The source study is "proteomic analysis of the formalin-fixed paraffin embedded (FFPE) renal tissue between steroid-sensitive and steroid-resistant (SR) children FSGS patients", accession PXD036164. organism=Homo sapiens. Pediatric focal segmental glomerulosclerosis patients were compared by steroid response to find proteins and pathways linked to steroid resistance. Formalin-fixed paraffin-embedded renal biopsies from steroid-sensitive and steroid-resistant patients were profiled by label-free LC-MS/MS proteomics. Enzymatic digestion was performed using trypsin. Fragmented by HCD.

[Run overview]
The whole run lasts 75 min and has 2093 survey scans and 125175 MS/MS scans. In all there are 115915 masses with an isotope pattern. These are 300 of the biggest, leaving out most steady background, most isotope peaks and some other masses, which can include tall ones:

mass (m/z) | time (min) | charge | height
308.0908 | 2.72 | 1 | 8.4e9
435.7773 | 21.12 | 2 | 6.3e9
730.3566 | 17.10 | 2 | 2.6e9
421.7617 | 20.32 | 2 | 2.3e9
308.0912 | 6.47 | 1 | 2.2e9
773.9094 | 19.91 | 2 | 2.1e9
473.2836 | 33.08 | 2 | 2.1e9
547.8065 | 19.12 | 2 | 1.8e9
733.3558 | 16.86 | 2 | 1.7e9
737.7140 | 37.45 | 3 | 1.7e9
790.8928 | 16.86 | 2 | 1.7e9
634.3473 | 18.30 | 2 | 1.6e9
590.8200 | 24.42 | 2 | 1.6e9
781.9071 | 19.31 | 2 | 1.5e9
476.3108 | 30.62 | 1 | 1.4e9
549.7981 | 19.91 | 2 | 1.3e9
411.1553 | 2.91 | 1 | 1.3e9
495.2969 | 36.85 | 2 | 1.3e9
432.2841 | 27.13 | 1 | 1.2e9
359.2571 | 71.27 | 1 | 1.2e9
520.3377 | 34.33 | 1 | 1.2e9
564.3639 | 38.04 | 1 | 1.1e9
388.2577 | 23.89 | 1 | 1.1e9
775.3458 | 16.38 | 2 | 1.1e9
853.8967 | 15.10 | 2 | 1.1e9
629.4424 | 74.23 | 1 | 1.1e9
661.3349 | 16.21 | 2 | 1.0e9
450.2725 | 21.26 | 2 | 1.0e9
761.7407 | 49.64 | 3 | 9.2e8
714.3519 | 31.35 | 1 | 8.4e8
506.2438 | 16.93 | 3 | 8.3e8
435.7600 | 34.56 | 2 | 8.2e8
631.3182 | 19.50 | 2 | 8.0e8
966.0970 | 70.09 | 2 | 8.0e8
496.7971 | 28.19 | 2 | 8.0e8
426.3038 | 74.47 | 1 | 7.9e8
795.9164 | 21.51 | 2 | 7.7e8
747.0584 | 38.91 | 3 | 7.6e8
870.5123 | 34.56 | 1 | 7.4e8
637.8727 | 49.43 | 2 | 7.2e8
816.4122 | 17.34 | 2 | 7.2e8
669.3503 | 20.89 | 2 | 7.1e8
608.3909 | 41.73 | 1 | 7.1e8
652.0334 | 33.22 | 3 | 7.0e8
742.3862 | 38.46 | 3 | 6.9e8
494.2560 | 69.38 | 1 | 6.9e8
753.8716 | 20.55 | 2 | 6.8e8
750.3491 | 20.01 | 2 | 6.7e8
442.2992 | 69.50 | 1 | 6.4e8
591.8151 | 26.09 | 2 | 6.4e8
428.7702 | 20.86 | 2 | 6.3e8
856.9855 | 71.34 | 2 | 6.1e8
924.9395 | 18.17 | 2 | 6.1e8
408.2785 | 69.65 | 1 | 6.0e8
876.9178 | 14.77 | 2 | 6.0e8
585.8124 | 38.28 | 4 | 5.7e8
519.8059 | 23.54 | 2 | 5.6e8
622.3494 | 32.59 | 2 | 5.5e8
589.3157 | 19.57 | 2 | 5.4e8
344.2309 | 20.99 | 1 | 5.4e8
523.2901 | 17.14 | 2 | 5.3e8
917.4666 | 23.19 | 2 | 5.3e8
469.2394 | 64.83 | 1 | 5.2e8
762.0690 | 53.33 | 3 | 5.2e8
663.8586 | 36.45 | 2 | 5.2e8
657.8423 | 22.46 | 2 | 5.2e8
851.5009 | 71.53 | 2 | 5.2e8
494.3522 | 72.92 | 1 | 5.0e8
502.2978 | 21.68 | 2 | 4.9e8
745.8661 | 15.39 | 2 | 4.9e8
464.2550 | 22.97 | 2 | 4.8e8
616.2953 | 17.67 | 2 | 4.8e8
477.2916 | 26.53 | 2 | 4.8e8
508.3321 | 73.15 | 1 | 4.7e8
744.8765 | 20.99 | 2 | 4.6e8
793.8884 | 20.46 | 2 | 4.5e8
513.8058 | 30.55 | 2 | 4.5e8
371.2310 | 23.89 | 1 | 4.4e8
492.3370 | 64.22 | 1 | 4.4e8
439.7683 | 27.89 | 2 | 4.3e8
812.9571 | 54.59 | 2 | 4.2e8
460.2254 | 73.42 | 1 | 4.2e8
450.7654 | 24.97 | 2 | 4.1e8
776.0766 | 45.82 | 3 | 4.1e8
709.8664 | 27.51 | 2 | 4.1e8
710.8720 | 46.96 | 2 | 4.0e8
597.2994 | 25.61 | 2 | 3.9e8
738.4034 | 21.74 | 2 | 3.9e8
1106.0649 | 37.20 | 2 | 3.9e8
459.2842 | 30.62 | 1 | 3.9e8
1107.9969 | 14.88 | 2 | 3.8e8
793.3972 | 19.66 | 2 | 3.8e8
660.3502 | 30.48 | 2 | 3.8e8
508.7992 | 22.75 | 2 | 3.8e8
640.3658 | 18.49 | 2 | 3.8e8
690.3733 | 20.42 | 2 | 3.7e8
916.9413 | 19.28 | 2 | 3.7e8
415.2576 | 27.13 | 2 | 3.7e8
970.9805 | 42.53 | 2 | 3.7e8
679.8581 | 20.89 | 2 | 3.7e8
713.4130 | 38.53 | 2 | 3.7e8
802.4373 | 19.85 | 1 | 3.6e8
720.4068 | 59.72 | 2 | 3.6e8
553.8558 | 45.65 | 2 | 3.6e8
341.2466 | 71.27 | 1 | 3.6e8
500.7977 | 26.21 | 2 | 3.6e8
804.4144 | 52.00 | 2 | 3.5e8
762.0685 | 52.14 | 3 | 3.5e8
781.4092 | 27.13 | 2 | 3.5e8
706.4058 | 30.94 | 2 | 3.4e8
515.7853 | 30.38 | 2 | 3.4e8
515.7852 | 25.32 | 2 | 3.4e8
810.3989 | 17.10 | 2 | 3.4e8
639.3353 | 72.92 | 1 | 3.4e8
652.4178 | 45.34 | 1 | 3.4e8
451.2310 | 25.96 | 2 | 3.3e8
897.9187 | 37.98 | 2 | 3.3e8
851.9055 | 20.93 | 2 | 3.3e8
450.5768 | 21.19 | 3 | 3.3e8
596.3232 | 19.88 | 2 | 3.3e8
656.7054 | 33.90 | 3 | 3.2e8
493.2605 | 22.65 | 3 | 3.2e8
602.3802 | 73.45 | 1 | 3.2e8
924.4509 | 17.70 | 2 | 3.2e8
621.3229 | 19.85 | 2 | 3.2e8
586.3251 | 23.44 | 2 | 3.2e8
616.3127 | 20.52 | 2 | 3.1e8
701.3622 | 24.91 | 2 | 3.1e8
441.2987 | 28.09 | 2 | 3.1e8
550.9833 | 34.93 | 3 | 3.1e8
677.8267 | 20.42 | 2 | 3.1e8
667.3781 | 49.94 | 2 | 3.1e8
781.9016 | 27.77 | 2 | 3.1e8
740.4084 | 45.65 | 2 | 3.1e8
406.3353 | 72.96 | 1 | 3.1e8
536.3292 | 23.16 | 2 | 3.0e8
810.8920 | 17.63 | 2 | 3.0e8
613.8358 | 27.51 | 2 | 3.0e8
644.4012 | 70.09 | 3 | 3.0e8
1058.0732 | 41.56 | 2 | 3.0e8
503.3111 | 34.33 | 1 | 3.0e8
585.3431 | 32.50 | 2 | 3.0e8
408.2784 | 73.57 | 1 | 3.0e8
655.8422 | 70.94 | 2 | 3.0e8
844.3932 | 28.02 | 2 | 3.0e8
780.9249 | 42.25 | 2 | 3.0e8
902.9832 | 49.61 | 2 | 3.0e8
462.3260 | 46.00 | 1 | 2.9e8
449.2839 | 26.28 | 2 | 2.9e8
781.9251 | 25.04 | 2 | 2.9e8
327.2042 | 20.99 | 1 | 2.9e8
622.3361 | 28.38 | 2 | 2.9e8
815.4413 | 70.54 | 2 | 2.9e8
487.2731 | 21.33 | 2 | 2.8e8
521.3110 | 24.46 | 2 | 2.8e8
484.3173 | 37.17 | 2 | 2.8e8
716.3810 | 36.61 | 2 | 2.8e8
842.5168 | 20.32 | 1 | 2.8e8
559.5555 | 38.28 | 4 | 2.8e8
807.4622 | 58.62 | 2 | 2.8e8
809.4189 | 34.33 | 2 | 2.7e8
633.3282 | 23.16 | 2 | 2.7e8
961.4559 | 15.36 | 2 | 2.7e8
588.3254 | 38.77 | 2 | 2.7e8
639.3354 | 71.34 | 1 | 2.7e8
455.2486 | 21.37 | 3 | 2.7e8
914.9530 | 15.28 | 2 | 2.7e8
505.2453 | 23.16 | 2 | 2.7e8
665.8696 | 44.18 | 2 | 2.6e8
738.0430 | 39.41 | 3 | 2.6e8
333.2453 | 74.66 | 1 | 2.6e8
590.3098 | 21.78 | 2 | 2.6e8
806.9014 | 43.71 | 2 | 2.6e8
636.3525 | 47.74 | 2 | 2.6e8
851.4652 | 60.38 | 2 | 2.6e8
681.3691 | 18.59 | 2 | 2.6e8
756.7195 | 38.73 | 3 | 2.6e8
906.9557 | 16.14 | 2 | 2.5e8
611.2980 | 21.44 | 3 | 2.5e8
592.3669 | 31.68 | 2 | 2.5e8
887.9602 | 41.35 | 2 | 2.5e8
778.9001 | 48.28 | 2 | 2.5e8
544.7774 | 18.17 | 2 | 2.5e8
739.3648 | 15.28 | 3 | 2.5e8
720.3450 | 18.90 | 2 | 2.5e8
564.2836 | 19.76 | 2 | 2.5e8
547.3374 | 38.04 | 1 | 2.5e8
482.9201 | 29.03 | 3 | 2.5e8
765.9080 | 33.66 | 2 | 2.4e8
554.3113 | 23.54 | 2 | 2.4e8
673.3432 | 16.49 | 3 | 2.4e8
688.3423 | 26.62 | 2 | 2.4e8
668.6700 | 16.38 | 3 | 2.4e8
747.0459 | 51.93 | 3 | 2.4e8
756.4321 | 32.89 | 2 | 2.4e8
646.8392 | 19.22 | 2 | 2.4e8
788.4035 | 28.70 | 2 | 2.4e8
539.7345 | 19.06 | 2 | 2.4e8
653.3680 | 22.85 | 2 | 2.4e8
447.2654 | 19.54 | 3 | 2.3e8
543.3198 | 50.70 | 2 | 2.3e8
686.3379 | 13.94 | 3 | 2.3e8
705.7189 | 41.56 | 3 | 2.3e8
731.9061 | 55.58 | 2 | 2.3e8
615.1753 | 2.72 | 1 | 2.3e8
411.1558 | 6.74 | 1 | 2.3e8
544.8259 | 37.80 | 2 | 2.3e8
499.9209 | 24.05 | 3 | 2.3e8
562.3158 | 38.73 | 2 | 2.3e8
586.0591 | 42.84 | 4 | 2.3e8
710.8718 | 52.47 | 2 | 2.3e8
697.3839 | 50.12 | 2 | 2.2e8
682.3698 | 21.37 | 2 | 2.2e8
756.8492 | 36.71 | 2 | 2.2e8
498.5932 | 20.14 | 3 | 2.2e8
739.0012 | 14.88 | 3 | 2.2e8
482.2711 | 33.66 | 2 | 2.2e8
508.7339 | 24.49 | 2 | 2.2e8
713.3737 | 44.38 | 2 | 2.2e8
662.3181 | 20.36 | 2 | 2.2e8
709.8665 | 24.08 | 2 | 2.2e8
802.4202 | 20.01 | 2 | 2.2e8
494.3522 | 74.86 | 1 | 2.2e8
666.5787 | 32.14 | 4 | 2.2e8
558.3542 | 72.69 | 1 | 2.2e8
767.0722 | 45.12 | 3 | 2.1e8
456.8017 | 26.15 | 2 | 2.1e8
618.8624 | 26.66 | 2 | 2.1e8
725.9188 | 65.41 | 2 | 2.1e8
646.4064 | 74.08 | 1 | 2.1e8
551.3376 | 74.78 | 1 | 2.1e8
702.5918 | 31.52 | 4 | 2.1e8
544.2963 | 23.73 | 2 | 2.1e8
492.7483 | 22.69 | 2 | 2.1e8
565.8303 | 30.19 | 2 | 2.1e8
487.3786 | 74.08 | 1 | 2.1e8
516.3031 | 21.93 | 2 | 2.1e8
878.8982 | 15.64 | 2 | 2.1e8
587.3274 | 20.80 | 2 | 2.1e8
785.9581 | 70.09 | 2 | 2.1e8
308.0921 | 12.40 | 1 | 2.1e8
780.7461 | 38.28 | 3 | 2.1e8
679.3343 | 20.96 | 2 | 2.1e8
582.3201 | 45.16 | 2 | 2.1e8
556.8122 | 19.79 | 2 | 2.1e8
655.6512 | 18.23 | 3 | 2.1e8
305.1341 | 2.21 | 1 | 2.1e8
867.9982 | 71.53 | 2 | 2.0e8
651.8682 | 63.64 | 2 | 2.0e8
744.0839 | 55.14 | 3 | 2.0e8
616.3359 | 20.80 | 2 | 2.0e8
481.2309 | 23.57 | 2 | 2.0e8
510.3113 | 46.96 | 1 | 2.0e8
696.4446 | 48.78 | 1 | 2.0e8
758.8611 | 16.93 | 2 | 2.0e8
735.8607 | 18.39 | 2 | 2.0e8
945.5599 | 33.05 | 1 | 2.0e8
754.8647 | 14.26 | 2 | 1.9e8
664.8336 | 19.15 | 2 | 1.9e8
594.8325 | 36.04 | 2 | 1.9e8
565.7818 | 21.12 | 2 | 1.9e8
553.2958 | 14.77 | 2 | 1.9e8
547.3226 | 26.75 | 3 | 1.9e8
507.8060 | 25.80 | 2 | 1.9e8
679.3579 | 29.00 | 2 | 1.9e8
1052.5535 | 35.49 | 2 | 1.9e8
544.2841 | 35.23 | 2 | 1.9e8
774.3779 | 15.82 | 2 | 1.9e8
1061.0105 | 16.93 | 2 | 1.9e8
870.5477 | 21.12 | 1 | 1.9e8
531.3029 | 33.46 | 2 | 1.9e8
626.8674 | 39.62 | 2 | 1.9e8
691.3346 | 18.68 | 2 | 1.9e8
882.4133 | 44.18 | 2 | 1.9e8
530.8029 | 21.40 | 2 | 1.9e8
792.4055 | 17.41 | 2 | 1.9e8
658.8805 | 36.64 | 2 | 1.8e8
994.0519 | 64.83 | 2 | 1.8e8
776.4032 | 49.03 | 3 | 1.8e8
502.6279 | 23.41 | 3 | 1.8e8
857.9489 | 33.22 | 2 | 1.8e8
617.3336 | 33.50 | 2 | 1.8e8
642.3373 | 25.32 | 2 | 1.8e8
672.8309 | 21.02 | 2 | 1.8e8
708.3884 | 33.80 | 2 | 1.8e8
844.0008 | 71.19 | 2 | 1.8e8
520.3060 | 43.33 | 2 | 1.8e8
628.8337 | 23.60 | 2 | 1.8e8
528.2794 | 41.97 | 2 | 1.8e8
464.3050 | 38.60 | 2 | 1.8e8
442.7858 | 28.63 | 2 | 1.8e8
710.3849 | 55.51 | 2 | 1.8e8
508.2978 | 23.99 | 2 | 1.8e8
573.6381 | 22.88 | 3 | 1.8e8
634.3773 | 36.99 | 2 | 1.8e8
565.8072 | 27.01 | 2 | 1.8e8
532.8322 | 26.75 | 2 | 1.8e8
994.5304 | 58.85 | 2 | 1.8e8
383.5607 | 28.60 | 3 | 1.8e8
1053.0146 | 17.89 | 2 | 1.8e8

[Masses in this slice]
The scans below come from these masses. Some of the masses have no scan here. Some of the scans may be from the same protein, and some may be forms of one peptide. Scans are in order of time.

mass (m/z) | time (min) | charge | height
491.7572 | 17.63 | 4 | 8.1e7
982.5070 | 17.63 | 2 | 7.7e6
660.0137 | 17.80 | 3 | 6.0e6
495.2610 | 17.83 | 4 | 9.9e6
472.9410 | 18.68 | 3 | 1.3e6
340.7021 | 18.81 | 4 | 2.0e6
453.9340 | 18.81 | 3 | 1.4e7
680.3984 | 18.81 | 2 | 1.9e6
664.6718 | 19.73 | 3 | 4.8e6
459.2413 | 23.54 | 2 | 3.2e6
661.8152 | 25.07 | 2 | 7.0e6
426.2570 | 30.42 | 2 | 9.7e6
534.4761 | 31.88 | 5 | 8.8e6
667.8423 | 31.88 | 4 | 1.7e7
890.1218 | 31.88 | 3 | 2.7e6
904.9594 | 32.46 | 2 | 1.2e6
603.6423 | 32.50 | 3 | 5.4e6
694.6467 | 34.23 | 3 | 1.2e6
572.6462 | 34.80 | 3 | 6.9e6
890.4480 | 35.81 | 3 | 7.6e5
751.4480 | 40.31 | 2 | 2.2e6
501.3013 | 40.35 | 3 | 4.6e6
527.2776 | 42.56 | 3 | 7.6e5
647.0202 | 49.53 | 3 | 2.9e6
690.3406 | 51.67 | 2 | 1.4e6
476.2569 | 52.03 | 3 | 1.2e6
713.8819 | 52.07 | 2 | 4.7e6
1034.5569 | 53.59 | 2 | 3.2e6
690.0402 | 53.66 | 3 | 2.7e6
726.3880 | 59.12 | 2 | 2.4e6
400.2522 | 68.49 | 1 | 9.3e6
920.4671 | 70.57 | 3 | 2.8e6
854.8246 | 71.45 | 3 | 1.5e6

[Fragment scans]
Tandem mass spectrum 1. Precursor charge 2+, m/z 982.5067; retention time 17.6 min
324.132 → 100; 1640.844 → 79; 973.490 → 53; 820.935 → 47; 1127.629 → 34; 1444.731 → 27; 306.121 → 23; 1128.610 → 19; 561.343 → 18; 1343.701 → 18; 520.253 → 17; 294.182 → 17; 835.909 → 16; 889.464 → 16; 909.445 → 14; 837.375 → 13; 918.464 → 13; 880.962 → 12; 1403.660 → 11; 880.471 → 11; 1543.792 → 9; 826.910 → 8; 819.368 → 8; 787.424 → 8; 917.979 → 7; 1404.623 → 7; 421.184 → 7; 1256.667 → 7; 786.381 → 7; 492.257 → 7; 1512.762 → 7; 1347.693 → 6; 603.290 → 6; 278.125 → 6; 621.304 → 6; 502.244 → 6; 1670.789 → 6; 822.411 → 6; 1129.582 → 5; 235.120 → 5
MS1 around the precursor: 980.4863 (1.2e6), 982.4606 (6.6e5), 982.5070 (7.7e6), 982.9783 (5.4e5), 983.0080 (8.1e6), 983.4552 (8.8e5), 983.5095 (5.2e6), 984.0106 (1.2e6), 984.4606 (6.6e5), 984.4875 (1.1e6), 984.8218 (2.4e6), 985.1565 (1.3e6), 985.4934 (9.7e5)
Possible peptides:
1. EGHPVTSEPSRPEPAVFK, probability 99%
Source protein: Thiosulfate sulfurtransferase (TST, Q16762)
Peak labels:
235.12: internal-HP
294.18: y2
306.12: b3-H2O
324.13: b3
421.18: b4
492.26: a5
502.24: b5-H2O
520.25: b5
561.34: y5
603.29: b6-H2O
621.30: b6
786.38: b15++
787.42: y7
819.37: b8-H2O
820.94: y15++
826.91: b16-H2O++
835.91: b16++
837.38: b8
880.47: y16-H2O++
880.96: y16-NH3++
889.46: y16++
909.45: b17++
917.98: y17++
973.49: precursor-H2O++
1127.63: y10
1256.67: y11
1343.70: y12
1403.66: b13
1444.73: y13
1543.79: y14
1640.84: y15
1670.79: b16

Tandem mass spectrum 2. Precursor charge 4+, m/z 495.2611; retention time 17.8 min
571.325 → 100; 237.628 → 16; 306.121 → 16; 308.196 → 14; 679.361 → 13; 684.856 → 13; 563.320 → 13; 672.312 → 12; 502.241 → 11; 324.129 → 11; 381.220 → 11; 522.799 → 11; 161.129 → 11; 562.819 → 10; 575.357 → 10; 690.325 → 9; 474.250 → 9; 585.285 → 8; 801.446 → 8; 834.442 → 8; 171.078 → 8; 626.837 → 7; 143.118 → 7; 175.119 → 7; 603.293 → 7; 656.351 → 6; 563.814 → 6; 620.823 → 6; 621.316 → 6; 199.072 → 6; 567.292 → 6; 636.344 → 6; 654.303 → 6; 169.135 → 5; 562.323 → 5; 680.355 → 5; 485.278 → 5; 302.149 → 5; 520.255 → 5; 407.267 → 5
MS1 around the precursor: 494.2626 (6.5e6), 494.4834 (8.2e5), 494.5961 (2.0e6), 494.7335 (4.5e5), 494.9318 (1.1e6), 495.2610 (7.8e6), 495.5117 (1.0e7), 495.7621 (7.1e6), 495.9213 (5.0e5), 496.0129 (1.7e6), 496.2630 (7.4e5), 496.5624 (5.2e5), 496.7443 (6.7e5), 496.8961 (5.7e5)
Possible peptides: not identified

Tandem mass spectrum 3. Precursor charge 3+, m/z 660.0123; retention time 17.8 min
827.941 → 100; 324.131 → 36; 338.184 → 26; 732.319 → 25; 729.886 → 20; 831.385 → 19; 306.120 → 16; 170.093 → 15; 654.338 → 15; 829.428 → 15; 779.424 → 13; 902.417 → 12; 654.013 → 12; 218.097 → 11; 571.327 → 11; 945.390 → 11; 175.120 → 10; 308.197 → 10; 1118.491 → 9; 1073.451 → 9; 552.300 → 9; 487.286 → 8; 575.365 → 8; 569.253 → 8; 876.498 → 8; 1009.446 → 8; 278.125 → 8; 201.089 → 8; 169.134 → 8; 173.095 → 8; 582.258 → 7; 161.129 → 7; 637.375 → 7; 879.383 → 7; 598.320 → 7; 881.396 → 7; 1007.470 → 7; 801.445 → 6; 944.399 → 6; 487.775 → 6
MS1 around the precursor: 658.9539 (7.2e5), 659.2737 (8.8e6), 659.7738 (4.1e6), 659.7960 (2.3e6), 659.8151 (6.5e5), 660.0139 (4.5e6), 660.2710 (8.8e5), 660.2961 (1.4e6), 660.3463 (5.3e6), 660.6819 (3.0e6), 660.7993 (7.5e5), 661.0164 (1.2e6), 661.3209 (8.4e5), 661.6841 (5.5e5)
Possible peptides: unassigned

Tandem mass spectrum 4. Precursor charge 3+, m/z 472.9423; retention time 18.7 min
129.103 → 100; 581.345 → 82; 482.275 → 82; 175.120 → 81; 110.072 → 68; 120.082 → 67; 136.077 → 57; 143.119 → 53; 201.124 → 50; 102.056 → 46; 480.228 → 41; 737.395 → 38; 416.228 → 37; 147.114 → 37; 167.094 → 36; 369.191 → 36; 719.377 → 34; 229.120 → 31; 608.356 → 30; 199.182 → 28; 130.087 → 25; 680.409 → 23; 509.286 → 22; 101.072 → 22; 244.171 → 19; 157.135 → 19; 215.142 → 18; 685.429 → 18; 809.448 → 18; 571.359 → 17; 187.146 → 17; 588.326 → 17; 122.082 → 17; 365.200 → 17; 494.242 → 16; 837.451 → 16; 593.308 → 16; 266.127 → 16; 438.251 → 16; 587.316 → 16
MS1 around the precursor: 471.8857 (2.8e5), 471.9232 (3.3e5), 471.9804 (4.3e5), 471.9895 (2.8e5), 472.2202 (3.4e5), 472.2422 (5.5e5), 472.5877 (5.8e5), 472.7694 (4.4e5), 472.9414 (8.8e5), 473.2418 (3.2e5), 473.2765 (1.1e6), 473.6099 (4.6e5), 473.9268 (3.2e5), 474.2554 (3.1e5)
Possible peptides:
1. RPDLVVEVAH(cam)PK, probability 75%
2. anything else, probability 25%
Source protein: Aspartate dehydrogenase domain-containing protein (ASPDH, A6ND91), if the peptide is right
Peak labels:
102.06: immonium E
110.07: immonium H
129.10: y1-H2O
130.09: y1-NH3
147.11: y1
244.17: y2
369.19: b3
438.25: y3
482.28: b4
494.24: internal-EVAH(cam)
509.29: y4
581.35: b5
608.36: y5
680.41: b6
737.40: y6
809.45: b7

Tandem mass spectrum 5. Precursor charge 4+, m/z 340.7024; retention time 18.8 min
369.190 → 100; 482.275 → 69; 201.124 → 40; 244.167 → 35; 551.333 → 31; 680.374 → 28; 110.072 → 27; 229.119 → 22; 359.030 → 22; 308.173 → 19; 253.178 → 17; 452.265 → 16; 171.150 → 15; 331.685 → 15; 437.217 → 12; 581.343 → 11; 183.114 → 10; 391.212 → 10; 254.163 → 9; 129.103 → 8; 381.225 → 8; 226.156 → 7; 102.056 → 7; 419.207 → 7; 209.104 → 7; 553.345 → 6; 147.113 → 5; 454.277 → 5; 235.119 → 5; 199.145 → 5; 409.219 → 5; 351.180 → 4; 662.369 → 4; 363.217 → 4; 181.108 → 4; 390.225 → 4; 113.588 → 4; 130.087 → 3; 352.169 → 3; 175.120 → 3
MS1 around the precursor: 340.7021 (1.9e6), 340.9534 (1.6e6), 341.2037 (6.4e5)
Possible peptides:
1. RPDLVVEVAHPK, probability 99%
Source protein: Aspartate dehydrogenase domain-containing protein (ASPDH, A6ND91)
Peak labels:
102.06: immonium E
110.07: immonium H
129.10: y1-H2O
130.09: y1-NH3
147.11: y1
171.15: internal-VV-CO
181.11: internal-AH-CO
199.15: internal-VV
201.12: internal-DL-CO
209.10: internal-AH
226.16: y2-H2O
229.12: internal-DL
235.12: internal-HP
244.17: y2
254.16: b2
308.17: internal-VAH
331.69: y6-H2O++
351.18: b3-H2O
363.22: y3-H2O
369.19: b3
381.23: y3
390.23: y7++
437.22: internal-EVAH
452.27: y4
454.28: a4
482.28: b4
551.33: y5
553.35: a5
581.34: b5
662.37: y6-H2O
680.37: y6

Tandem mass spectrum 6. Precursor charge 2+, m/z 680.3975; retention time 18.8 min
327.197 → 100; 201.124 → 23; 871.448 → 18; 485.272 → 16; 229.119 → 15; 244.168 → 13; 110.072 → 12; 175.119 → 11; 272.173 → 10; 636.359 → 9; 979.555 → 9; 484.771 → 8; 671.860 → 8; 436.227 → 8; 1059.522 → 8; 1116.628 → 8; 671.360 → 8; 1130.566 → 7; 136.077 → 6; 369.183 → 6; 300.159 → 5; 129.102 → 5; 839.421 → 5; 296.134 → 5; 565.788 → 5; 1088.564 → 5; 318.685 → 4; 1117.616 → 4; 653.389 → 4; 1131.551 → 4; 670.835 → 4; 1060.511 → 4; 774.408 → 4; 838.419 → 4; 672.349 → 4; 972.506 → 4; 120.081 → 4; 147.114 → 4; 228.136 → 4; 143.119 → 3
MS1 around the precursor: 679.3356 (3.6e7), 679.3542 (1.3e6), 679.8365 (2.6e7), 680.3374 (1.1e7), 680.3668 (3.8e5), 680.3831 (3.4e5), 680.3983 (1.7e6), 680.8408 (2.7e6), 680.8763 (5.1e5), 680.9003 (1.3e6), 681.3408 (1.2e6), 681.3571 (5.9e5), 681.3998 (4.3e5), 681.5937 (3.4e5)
Same neutral mass as scan 5, at another charge and at about the same time. Shared peaks include scan 5's b3, y1 and y2.
Possible peptides:
1. RPDLVVEVAHPK, probability 90%
Source protein: Aspartate dehydrogenase domain-containing protein (ASPDH, A6ND91)
Peak labels:
110.07: immonium H
129.10: y1-H2O
147.11: y1
244.17: y2
369.18: b3
979.56: b9
1116.63: b10

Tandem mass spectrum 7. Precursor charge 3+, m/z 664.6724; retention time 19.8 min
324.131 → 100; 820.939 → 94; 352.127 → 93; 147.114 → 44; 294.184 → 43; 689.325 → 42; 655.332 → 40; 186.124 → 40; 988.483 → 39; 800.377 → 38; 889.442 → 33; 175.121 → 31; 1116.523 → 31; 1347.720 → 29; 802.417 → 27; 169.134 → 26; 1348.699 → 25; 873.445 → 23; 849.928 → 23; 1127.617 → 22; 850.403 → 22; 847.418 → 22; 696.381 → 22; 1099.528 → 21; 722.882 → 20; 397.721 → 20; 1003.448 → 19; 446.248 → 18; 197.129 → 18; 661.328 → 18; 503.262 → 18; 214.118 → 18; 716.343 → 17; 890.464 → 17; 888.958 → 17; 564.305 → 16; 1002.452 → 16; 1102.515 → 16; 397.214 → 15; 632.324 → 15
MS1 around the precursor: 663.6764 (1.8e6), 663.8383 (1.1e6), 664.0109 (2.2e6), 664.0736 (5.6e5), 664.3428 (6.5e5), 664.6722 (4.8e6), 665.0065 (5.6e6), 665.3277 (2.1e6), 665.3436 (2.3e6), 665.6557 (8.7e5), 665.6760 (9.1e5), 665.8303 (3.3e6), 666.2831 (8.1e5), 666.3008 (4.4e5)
Possible peptides:
1. (fo)-EGHPVTSEPSRPEPAVFK, probability 35%
2. anything else, probability 65%
Source protein: Thiosulfate sulfurtransferase (TST, Q16762), if the peptide is right
Peak labels:
147.11: y1
197.13: y3++
294.18: y2
324.13: a3
352.13: b3
564.31: y10++
716.34: b13++
722.88: y13++
800.38: b15++
820.94: y15++
1127.62: y10

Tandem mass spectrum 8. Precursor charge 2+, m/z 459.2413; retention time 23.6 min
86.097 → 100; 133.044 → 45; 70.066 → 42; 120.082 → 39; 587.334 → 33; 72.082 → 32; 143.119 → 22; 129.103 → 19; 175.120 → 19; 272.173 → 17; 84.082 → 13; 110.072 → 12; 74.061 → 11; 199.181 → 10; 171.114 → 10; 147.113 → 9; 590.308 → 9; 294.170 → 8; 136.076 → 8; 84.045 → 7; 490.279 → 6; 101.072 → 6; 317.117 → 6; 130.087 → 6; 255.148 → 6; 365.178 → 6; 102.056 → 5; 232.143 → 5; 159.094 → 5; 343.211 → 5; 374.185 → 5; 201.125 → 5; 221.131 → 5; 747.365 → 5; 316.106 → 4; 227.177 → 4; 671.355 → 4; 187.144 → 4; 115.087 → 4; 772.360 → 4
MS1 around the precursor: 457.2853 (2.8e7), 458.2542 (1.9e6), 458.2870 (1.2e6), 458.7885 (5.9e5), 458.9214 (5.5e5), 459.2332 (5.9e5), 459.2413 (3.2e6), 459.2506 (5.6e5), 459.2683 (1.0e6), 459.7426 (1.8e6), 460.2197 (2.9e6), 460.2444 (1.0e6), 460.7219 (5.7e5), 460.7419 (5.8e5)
Possible peptides:
1. GLC(cam)PFAPR, probability 99%
Source protein: Aspartate dehydrogenase domain-containing protein (ASPDH, A6ND91)
Peak labels:
70.07: immonium P
86.10: immonium L/I
120.08: immonium F
133.04: immonium C(cam)
143.12: a2
171.11: b2
175.12: y1
255.15: y2-NH3
272.17: y2
294.17: y5++
343.21: y3
374.19: y6++
490.28: y4
587.33: y5
747.37: y6

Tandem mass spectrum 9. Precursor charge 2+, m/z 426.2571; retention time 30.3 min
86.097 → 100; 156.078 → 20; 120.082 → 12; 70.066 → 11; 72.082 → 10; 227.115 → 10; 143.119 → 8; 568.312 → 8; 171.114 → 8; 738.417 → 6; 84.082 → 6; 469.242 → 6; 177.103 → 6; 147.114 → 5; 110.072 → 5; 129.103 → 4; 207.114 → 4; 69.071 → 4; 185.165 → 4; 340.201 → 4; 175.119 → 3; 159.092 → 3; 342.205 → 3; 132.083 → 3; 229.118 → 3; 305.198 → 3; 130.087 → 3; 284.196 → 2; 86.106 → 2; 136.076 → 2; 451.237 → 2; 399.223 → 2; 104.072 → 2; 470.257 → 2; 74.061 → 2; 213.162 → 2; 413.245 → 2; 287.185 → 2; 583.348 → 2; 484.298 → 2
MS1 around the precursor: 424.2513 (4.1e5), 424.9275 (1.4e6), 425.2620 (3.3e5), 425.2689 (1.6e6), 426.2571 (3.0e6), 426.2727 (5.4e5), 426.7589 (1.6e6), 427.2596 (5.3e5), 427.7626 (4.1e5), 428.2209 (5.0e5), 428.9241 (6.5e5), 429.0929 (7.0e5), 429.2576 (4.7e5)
Possible peptides:
1. IGIVELAH, probability 99%
Source protein: Calbindin (CALB1, P05937)
Peak labels:
72.08: immonium V
86.10: immonium L/I
110.07: immonium H
143.12: a2
156.08: y1
171.11: b2
185.17: internal-IV-CO
213.16: internal-IV
227.12: y2
229.12: internal-VE
284.20: b3
340.20: y3
342.21: internal-IVE
399.22: internal-GIVE
413.25: internal-VELA
451.24: y4-H2O
469.24: y4
568.31: y5
738.42: y7

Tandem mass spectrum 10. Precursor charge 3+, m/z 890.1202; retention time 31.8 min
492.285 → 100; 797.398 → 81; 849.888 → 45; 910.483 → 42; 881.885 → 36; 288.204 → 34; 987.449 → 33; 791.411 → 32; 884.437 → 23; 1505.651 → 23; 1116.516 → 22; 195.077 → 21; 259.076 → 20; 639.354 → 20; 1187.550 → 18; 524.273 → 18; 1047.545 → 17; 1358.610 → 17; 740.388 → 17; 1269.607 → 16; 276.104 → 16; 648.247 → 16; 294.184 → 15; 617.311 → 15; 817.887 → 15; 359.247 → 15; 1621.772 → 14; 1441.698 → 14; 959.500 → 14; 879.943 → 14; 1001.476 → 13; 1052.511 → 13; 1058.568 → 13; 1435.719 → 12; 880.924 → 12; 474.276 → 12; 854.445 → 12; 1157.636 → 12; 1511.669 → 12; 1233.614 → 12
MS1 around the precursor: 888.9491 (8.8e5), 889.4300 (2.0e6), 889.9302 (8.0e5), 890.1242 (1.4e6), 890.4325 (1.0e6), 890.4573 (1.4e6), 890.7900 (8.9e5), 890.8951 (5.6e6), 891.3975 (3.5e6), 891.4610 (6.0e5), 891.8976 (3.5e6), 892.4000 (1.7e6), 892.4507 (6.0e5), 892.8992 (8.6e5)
Possible peptides:
1. LGISNHTHVVVYDGEHLGSFYAPR, probability 90%
Source protein: Thiosulfate sulfurtransferase (TST, Q16762)
Peak labels:
524.27: y9++
617.31: y11++
797.40: y7
879.94: b16++
884.44: precursor-NH3+++
910.48: y8
959.50: b9
1047.55: y9
1058.57: b10
1157.64: b11
1233.61: y11
1269.61: y23-NH3++
1435.72: b13
1511.67: y13
1621.77: b15
Probably mixed in: QM(ox)FGNADM(ox)NTFPTFK, charge 2, m/z 890.90; its peaks: b2 276.10, y2 294.18, y4 492.29, y5 639.35, y7 854.45, y8 1001.48, y10 1187.55, y12 1358.61

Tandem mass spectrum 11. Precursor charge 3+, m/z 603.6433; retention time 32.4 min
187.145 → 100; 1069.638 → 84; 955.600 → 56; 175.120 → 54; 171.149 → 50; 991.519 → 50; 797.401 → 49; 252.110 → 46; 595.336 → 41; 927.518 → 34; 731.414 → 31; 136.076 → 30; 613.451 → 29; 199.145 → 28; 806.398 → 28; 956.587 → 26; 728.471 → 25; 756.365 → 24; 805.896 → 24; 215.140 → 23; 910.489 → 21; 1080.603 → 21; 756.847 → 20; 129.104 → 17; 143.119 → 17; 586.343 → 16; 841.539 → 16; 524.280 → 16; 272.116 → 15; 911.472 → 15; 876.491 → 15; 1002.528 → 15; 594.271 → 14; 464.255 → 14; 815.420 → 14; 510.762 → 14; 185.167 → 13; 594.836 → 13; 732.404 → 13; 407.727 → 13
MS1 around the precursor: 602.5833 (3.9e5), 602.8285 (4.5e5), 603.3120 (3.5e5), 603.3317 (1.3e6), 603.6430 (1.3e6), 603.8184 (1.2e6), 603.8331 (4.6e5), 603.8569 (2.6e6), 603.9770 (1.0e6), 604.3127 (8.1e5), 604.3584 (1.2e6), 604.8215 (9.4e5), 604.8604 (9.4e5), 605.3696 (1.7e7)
Compared with scan 10, this peptide measures about 859.43 Da lighter. Recurring here: scan 10's y7, y8 and y9++.
Possible peptides:
1. VVVYDGEHLGSFYAPR, probability 90%
Source protein: Thiosulfate sulfurtransferase (TST, Q16762)
Peak labels:
136.08: immonium Y
171.15: a2
175.12: y1
199.15: b2
524.28: y9++
756.37: y13++
797.40: y7
805.90: y14++
806.40: y14++ 13C
910.49: y8

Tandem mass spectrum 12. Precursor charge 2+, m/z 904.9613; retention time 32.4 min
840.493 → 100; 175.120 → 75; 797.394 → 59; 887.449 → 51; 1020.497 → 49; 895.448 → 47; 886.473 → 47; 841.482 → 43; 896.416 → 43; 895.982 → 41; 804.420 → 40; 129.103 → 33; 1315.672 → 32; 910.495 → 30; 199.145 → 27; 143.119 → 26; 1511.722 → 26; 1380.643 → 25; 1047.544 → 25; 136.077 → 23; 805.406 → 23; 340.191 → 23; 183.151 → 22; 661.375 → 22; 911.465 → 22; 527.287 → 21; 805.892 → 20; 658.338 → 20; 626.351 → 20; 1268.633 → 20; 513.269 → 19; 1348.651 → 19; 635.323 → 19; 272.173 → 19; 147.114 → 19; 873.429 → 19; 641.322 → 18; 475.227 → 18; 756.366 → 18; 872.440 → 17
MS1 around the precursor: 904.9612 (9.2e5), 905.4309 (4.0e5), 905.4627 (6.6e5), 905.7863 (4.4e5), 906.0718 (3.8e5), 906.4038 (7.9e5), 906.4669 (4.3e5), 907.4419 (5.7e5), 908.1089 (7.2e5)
The same neutral mass as scan 11, in a different charge state and at about the same time. The peaks in common include that scan's b2, y1, y7, y8, y13++ and y14++.
Possible peptides:
1. VVVYDGEHLGSFYAPR, probability 90%
Source protein: Thiosulfate sulfurtransferase (TST, Q16762)
Peak labels:
136.08: immonium Y
175.12: y1
199.15: b2
272.17: y2
756.37: y13++
797.39: y7
805.89: y14++
910.50: y8
1047.54: y9
1348.65: y12
1511.72: y13

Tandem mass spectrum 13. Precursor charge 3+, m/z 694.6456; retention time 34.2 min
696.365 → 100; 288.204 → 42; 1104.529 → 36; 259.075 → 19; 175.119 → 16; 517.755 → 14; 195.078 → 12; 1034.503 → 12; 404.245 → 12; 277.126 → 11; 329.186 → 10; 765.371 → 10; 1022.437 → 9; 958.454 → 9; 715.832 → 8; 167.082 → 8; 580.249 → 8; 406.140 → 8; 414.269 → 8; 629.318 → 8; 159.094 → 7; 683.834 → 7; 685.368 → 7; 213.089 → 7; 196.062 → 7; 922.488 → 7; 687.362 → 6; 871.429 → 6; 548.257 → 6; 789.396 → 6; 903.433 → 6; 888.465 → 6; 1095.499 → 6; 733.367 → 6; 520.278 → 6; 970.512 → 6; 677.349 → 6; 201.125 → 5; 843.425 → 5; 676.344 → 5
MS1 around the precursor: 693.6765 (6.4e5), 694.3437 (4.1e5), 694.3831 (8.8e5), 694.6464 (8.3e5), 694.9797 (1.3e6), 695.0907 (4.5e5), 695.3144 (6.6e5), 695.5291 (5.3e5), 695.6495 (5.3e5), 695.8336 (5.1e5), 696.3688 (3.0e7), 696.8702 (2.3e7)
Possible peptides:
1. EM(ox)FEVTGLHDVDQGWM(ox)R, probability 90%
Source protein: Chitinase domain-containing protein 1 (CHID1, Q9BWS9)
Peak labels:
159.09: immonium W
175.12: y1
213.09: b2-CH4SO
259.08: b2-H2O
406.14: b3-H2O
548.26: y9-CH4SO++
580.25: y9++
629.32: y5-CH4SO
683.83: y12-CH4SO++
715.83: y12++
733.37: y13-CH4SO++
765.37: y13++
903.43: y15++
1022.44: y8
1095.50: y9-CH4SO

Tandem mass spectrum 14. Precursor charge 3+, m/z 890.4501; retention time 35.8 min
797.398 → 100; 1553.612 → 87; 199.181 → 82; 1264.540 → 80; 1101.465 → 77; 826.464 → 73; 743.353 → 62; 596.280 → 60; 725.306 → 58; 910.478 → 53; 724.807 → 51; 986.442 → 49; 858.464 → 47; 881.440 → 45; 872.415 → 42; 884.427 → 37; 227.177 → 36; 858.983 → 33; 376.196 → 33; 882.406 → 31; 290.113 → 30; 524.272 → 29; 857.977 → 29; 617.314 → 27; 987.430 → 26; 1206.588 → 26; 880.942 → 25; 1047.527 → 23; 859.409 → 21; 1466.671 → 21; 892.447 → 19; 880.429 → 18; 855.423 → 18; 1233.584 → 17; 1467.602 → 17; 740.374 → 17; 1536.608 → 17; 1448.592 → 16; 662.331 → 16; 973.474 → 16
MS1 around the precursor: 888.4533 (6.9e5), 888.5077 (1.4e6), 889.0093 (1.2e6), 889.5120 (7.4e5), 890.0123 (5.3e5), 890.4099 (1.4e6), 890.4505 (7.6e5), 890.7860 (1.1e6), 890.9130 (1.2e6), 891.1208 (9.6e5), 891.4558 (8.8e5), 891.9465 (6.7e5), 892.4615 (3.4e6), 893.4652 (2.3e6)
Compared with scan 10, this peptide measures about 0.99 Da heavier. Shared peaks include scan 10's y7, y8, y9, y9++ and y11++. Shifted by that mass, divided by the ion's charge: scan 10's b16++ to 880.43.
Possible peptides:
1. LGISN(deam)HTHVVVYDGEHLGSFYAPR, probability 80%
2. anything else, probability 20%
Source protein: Thiosulfate sulfurtransferase (TST, Q16762), if the peptide is right
Peak labels:
524.27: y9++
617.31: y11++
740.37: y6
797.40: y7
855.42: y15++
880.43: b16++
884.43: precursor-H2O+++
910.48: y8
973.47: y17++
1047.53: y9
1233.58: y11

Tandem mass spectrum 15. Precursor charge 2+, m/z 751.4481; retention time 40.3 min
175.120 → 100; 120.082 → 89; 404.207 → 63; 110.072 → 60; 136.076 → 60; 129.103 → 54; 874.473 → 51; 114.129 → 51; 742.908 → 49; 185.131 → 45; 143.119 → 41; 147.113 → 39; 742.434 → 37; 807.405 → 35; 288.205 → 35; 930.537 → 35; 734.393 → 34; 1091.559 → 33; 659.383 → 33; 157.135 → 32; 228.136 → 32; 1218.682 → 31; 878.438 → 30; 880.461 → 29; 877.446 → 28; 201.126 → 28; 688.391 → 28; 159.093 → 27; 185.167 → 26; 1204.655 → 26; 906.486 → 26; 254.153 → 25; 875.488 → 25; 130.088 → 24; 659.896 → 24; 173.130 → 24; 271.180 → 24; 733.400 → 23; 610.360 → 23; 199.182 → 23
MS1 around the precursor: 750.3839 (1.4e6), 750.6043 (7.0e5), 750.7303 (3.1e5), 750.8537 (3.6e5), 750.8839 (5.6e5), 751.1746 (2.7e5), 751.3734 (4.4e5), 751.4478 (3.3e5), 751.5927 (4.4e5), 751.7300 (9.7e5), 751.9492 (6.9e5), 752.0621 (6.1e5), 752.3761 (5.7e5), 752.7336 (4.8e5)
Possible peptides:
1. ALVSTK(me2)WLAESIR, probability 85%
2. anything else, probability 15%
Source protein: Thiosulfate sulfurtransferase (TST, Q16762)
Peak labels:
157.14: a2
159.09: immonium W
175.12: y1
185.13: b2
271.18: y2-NH3
288.21: y2
659.38: y11++
688.39: y6
742.43: precursor-H2O++
874.47: y7
1218.68: y10

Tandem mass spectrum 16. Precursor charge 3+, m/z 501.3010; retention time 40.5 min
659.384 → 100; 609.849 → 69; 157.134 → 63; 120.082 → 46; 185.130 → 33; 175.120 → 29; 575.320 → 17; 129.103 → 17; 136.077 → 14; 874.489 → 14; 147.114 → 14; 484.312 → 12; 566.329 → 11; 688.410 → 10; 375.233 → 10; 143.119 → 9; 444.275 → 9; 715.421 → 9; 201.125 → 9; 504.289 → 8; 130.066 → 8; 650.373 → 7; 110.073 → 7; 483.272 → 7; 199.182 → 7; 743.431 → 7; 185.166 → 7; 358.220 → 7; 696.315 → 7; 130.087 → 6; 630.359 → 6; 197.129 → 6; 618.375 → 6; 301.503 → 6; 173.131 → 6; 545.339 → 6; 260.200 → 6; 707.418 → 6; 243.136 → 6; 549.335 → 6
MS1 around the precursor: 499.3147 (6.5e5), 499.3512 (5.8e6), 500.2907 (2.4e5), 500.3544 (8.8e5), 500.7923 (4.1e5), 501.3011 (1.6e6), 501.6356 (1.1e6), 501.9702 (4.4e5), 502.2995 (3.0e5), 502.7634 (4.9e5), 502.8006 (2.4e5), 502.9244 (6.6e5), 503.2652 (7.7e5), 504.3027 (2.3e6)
The same neutral mass as scan 15, at another charge and at about the same time. Shared peaks include that scan's b2, y1, y7 and y11++.
Possible peptides:
1. ALVSTK(me2)WLAESIR, probability 85%
2. anything else, probability 15%
Source protein: Thiosulfate sulfurtransferase (TST, Q16762)
Peak labels:
157.13: a2
173.13: internal-SI-CO
175.12: y1
185.13: b2
201.13: internal-SI
375.23: y3
504.29: y4
566.33: y9++
575.32: y5
609.85: y10++
650.37: y11-H2O++
659.38: y11++
688.41: y6
707.42: y12-NH3++
874.49: y7

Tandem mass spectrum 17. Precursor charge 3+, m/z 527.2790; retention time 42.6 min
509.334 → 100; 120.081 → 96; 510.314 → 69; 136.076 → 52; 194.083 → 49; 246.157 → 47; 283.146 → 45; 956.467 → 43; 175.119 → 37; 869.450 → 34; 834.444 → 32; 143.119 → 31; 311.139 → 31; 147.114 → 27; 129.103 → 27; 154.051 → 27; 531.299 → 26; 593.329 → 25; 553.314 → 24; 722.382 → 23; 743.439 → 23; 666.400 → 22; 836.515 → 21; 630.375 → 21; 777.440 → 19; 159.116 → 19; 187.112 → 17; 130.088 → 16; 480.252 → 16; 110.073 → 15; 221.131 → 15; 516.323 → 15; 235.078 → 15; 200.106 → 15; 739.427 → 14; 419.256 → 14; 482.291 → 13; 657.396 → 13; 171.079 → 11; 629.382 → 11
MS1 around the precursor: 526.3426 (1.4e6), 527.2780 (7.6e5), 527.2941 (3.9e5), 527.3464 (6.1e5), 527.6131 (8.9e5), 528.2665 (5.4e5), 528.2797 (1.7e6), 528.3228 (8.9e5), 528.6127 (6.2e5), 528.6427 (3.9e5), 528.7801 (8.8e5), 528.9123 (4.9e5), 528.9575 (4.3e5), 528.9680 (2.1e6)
Possible peptides:
1. SM(ox)AQFYGLLAHVAR, probability 99%
Source protein: Glycerate kinase (GLYCTK, Q8IVS8)
Peak labels:
110.07: immonium H
120.08: immonium F
136.08: immonium Y
171.08: b2-CH4SO
175.12: y1
235.08: b2
246.16: y2
482.29: y4
553.31: y5
666.40: y6
836.52: y8

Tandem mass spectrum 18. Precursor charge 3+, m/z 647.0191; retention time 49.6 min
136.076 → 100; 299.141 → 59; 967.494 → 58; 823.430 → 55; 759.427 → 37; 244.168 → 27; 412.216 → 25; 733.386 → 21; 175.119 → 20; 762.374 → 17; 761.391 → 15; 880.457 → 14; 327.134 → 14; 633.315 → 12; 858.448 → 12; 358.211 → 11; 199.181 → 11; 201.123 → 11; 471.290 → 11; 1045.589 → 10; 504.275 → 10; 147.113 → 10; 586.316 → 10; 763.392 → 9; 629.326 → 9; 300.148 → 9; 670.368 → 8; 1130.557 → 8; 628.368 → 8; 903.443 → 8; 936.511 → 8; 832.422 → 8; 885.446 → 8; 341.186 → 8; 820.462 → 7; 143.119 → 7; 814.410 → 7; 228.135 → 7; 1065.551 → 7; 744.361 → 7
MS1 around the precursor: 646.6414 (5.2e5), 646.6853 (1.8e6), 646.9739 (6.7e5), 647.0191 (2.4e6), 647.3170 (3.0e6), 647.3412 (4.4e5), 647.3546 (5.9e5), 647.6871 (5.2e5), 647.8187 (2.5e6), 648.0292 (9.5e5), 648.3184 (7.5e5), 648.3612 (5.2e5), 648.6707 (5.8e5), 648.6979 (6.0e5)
Possible peptides:
1. QLFESAVGAVLP(ox)GPMLHR picked at isotope +1, probability 50%
2. QLFESAVGAVLPGPM(ox)LHR picked at isotope +1, probability 30%
3. anything else, probability 20%
Localization is not certain.
Source protein: Glycerate kinase (GLYCTK, Q8IVS8), if the peptide is right
Peak labels (first sequence):
175.12: y1
412.22: y7++
814.41: b8-H2O
823.43: y7
832.42: b8
885.45: b9-H2O
936.51: y8

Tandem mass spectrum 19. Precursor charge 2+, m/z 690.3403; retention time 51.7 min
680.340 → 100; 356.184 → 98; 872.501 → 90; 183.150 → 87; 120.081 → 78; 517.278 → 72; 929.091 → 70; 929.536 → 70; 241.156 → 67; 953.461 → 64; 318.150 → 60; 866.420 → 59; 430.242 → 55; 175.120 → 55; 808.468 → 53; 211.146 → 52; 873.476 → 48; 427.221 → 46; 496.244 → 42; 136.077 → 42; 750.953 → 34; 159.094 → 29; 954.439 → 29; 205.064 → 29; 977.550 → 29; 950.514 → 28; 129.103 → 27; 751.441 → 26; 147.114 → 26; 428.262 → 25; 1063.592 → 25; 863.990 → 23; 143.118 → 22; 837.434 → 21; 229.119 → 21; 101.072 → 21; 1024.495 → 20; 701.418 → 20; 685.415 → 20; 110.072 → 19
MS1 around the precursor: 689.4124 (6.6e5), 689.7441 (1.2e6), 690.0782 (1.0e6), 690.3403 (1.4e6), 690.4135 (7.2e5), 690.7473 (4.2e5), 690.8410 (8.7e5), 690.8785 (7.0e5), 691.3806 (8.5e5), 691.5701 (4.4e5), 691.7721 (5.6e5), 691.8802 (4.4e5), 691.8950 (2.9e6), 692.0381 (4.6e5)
Possible peptides:
1. (fo)-VLDASWYSPGTR, probability 90%
Source protein: Thiosulfate sulfurtransferase (TST, Q16762)
Peak labels:
136.08: immonium Y
159.09: immonium W
175.12: y1
229.12: internal-LD
241.16: b2
356.18: b3
427.22: b4
430.24: y4
496.24: b5-H2O
517.28: y5
680.34: y6
866.42: y7
953.46: y8
1024.50: y9

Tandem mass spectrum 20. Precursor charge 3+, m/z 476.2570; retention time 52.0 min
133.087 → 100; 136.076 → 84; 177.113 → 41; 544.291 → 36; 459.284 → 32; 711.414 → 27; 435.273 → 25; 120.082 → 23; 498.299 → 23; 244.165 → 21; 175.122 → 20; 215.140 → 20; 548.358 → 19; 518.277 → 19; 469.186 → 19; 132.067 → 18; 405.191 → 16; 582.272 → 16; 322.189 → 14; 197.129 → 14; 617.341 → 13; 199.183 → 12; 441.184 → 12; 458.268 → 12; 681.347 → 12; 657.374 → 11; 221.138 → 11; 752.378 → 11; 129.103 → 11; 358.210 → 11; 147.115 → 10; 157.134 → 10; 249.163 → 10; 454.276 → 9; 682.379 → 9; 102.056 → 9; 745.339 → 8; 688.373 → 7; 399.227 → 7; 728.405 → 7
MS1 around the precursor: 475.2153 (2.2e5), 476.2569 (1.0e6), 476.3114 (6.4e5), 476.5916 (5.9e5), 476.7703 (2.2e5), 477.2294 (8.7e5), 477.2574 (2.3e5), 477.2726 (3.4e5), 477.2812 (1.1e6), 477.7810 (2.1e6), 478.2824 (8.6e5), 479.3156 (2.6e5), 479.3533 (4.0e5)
Possible peptides:
1. SPTLVIAYLM(ox)M(ox)R, probability 99%
Source protein: Dual specificity protein phosphatase 3 (DUSP3, P51452)
Peak labels:
136.08: immonium Y
175.12: y1
399.23: b4
405.19: y3-CH4SO
469.19: y3
498.30: b5
518.28: y4-CH4SO
582.27: y4
681.35: y5-CH4SO
745.34: y5
752.38: y6-CH4SO

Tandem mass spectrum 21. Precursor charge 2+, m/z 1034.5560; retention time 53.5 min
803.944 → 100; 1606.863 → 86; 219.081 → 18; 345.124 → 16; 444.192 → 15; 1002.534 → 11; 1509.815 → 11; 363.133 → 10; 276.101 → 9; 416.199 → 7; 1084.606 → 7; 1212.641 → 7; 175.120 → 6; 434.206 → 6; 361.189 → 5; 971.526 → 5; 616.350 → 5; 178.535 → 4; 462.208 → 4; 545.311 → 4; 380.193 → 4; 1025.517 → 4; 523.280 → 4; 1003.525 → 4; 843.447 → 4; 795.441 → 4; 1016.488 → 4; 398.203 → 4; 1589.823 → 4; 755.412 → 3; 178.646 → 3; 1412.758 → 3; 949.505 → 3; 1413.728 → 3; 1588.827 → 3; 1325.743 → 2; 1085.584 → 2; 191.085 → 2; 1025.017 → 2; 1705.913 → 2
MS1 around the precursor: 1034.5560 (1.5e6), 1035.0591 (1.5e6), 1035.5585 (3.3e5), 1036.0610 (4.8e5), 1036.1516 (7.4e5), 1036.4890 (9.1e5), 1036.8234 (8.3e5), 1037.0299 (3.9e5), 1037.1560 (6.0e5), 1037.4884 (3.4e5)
Possible peptides:
1. M(ox)AGSVPPSLQLQNLAALGER, probability 99%
Source protein: Aspartate dehydrogenase domain-containing protein (ASPDH, A6ND91)
Peak labels:
175.12: y1
191.09: a2
219.08: b2
276.10: b3
345.12: b4-H2O
361.19: y3
363.13: b4
398.20: b5-CH4SO
434.21: a5
444.19: b5-H2O
462.21: b5
545.31: y5
616.35: y6
755.41: y14++
795.44: y15-NH3++
803.94: y15++
971.53: y9
1084.61: y10
1325.74: y12
1412.76: y13
1509.82: y14
1606.86: y15

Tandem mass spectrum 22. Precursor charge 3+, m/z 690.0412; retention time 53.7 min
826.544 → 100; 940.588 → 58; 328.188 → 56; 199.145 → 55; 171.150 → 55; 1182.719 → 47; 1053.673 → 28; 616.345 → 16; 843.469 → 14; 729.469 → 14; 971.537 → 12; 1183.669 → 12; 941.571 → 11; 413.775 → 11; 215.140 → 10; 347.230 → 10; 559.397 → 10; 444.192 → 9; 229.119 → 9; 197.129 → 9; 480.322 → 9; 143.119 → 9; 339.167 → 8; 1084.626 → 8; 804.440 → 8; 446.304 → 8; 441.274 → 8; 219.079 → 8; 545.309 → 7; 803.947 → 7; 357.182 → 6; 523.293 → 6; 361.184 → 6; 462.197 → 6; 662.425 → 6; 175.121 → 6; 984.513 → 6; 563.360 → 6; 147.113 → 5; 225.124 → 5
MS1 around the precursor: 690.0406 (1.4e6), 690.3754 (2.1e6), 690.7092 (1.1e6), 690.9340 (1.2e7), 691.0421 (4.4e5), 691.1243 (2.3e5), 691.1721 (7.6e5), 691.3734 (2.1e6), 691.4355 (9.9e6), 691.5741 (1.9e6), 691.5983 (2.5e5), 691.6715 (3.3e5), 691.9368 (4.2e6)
The same neutral mass as scan 21, in a different charge state and at about the same time. Shared peaks include that scan's b5, y1, y3, y5, y6, y9, y10 and y15++.
Possible peptides:
1. M(ox)AGSVPPSLQLQNLAALGER, probability 90%
Source protein: Aspartate dehydrogenase domain-containing protein (ASPDH, A6ND91)
Peak labels:
175.12: y1
219.08: b2
361.18: y3
444.19: b5-H2O
462.20: b5
545.31: y5
616.35: y6
803.95: y15++
843.47: y8
971.54: y9
1084.63: y10
Probably mixed in: VVEINPGLLVTVK, charge 2, m/z 690.93; its peaks: y1 147.11, b2 199.15, b3 328.19, y3 347.23, b4 441.27, y8 826.54, y9 940.59, y10 1053.67, y11 1182.72

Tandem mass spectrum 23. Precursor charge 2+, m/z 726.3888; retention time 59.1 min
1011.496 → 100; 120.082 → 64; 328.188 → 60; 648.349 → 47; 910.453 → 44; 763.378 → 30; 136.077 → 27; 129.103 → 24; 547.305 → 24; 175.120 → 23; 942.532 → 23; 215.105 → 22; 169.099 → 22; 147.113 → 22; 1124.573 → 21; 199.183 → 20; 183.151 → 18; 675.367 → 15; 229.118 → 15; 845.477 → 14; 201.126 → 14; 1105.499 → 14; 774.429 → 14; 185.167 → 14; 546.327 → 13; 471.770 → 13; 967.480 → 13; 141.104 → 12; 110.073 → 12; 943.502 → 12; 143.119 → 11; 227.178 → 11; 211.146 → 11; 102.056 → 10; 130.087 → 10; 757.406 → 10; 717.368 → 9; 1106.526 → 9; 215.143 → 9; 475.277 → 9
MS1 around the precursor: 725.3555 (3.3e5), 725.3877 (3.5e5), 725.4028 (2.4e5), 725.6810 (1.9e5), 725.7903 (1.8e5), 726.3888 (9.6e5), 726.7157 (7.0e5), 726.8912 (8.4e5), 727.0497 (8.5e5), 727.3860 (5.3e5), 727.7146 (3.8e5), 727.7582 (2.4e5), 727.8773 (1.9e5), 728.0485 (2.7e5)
Possible peptides:
1. VDLITFDTPFAGR, probability 99%
Source protein: Biotinidase (BTD, P43251)
Peak labels:
120.08: immonium F
175.12: y1
199.18: internal-LI-CO
201.13: internal-DL-CO
215.11: b2
215.14: internal-IT
227.18: internal-LI
229.12: internal-DL
328.19: b3
547.31: y5
648.35: y6
717.37: precursor-H2O++
763.38: y7
910.45: y8
1011.50: y9
1124.57: y10

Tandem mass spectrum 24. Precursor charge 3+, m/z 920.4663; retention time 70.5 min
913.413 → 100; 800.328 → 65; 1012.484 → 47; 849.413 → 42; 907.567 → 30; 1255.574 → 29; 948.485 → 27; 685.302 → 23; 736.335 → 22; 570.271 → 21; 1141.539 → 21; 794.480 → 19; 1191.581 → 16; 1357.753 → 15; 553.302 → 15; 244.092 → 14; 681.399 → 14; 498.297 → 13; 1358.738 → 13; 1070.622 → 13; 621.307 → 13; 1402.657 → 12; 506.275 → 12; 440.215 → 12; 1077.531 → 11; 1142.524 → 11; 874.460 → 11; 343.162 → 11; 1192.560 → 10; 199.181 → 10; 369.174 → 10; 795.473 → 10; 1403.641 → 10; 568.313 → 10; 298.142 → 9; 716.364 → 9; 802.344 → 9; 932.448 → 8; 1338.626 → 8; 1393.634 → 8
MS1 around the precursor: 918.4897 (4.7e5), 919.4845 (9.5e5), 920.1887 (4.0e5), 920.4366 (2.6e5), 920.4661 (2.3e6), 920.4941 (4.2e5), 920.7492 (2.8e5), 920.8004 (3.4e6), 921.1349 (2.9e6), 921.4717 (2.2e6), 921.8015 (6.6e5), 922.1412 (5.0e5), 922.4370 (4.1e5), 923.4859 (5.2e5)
Possible peptides:
1. LLKPAEAALYTDAFNEVIDDFM(ox)TR, probability 90%
Source protein: Sterol 26-hydroxylase, mitochondrial (CYP27A1, Q02318)
Peak labels:
199.18: a2
244.09: internal-NE
298.14: internal-PAE
343.16: internal-NEV
440.22: internal-PAEAA
506.28: y4-CH4SO
553.30: internal-PAEAAL
570.27: y4
621.31: y5-CH4SO
685.30: y5
736.34: y6-CH4SO
794.48: b8
800.33: y6
849.41: y7-CH4SO
874.46: b16++
907.57: b9
913.41: y7
948.49: y8-CH4SO
1012.48: y8
1070.62: b10
1077.53: y9-CH4SO
1141.54: y9
1255.57: y10
1357.75: b13
1402.66: y11

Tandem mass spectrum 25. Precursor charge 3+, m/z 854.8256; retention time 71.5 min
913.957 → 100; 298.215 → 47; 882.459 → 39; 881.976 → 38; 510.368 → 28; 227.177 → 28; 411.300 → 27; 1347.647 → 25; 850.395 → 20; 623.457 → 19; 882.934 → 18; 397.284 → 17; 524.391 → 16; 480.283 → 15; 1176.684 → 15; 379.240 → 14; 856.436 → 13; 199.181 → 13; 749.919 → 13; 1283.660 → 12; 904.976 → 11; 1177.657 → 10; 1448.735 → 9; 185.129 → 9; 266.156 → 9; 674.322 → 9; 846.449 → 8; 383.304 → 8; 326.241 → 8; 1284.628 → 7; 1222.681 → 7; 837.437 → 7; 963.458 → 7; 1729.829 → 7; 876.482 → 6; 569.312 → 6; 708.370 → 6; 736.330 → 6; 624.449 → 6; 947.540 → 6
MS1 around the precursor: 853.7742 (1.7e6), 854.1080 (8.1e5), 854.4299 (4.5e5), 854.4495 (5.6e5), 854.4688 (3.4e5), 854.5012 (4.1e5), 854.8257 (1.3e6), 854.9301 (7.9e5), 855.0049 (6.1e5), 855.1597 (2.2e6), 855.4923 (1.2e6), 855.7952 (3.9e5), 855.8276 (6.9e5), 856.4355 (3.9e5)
Possible peptides:
1. LLALLVIPPAITPGTDQLGM(ox)FTHK, probability 90%
Source protein: Chitinase domain-containing protein 1 (CHID1, Q9BWS9)
Peak labels:
185.13: internal-LA
199.18: a2
227.18: b2
298.22: b3
383.30: a4
397.28: internal-ALLV
411.30: b4
480.28: internal-PPAIT
623.46: b6
674.32: y12++
736.33: y6
856.44: y16-H2O++
913.96: y17++
1347.65: y12
1729.83: y16

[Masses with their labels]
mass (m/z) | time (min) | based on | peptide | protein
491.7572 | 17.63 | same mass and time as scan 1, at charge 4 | EGHPVTSEPSRPEPAVFK | TST
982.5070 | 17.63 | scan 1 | EGHPVTSEPSRPEPAVFK | TST
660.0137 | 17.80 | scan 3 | unlabelled | -
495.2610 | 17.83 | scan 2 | unlabelled | -
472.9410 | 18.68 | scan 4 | RPDLVVEVAH(cam)PK (uncertain) | ASPDH, if the peptide is right
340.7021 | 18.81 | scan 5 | RPDLVVEVAHPK | ASPDH
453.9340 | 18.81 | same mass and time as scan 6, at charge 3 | RPDLVVEVAHPK | ASPDH
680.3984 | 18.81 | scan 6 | RPDLVVEVAHPK | ASPDH
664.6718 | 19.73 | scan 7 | (fo)-EGHPVTSEPSRPEPAVFK (only a guess) | TST, if the peptide is right
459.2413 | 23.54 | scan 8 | GLC(cam)PFAPR | ASPDH
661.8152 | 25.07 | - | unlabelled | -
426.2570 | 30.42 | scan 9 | IGIVELAH | CALB1
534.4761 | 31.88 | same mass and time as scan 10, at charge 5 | LGISNHTHVVVYDGEHLGSFYAPR | TST
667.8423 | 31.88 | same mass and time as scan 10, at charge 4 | LGISNHTHVVVYDGEHLGSFYAPR | TST
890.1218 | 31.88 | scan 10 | LGISNHTHVVVYDGEHLGSFYAPR | TST
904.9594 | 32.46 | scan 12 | VVVYDGEHLGSFYAPR | TST
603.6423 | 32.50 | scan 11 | VVVYDGEHLGSFYAPR | TST
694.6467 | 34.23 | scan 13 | EM(ox)FEVTGLHDVDQGWM(ox)R | CHID1
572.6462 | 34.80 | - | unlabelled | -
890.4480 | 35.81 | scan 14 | LGISN(deam)HTHVVVYDGEHLGSFYAPR (uncertain) | TST, if the peptide is right
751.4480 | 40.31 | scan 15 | ALVSTK(me2)WLAESIR | TST
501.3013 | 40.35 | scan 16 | ALVSTK(me2)WLAESIR | TST
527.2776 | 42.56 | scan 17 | SM(ox)AQFYGLLAHVAR | GLYCTK
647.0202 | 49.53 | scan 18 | QLFESAVGAVLP(ox)GPMLHR picked at isotope +1 (only a guess) | GLYCTK, if the peptide is right
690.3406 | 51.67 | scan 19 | (fo)-VLDASWYSPGTR | TST
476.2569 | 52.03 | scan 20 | SPTLVIAYLM(ox)M(ox)R | DUSP3
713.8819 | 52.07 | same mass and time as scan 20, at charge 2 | SPTLVIAYLM(ox)M(ox)R | DUSP3
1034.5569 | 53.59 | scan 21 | M(ox)AGSVPPSLQLQNLAALGER | ASPDH
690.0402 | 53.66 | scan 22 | M(ox)AGSVPPSLQLQNLAALGER | ASPDH
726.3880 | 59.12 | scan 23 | VDLITFDTPFAGR | BTD
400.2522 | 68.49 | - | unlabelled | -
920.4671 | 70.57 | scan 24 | LLKPAEAALYTDAFNEVIDDFM(ox)TR | CYP27A1
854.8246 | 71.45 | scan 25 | LLALLVIPPAITPGTDQLGM(ox)FTHK | CHID1

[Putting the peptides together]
- Scans 1, 10, 11, 12, 15, 16 and 19: 5 peptides of Thiosulfate sulfurtransferase (TST, Q16762). These scans cover residues 9-21, 31-42, 88-111 and 137-154 of its 297 residues. Scans 7 and 14 may belong here too.
- Scans 5, 6, 8, 21 and 22: 3 peptides of Aspartate dehydrogenase domain-containing protein (ASPDH, A6ND91). These scans cover residues 47-78 and 182-189 of its 283 residues. Scan 4 may belong here too.
- Scans 13 and 25: 2 peptides of Chitinase domain-containing protein 1 (CHID1, Q9BWS9). These scans cover residues 119-135 and 221-244 of its 393 residues.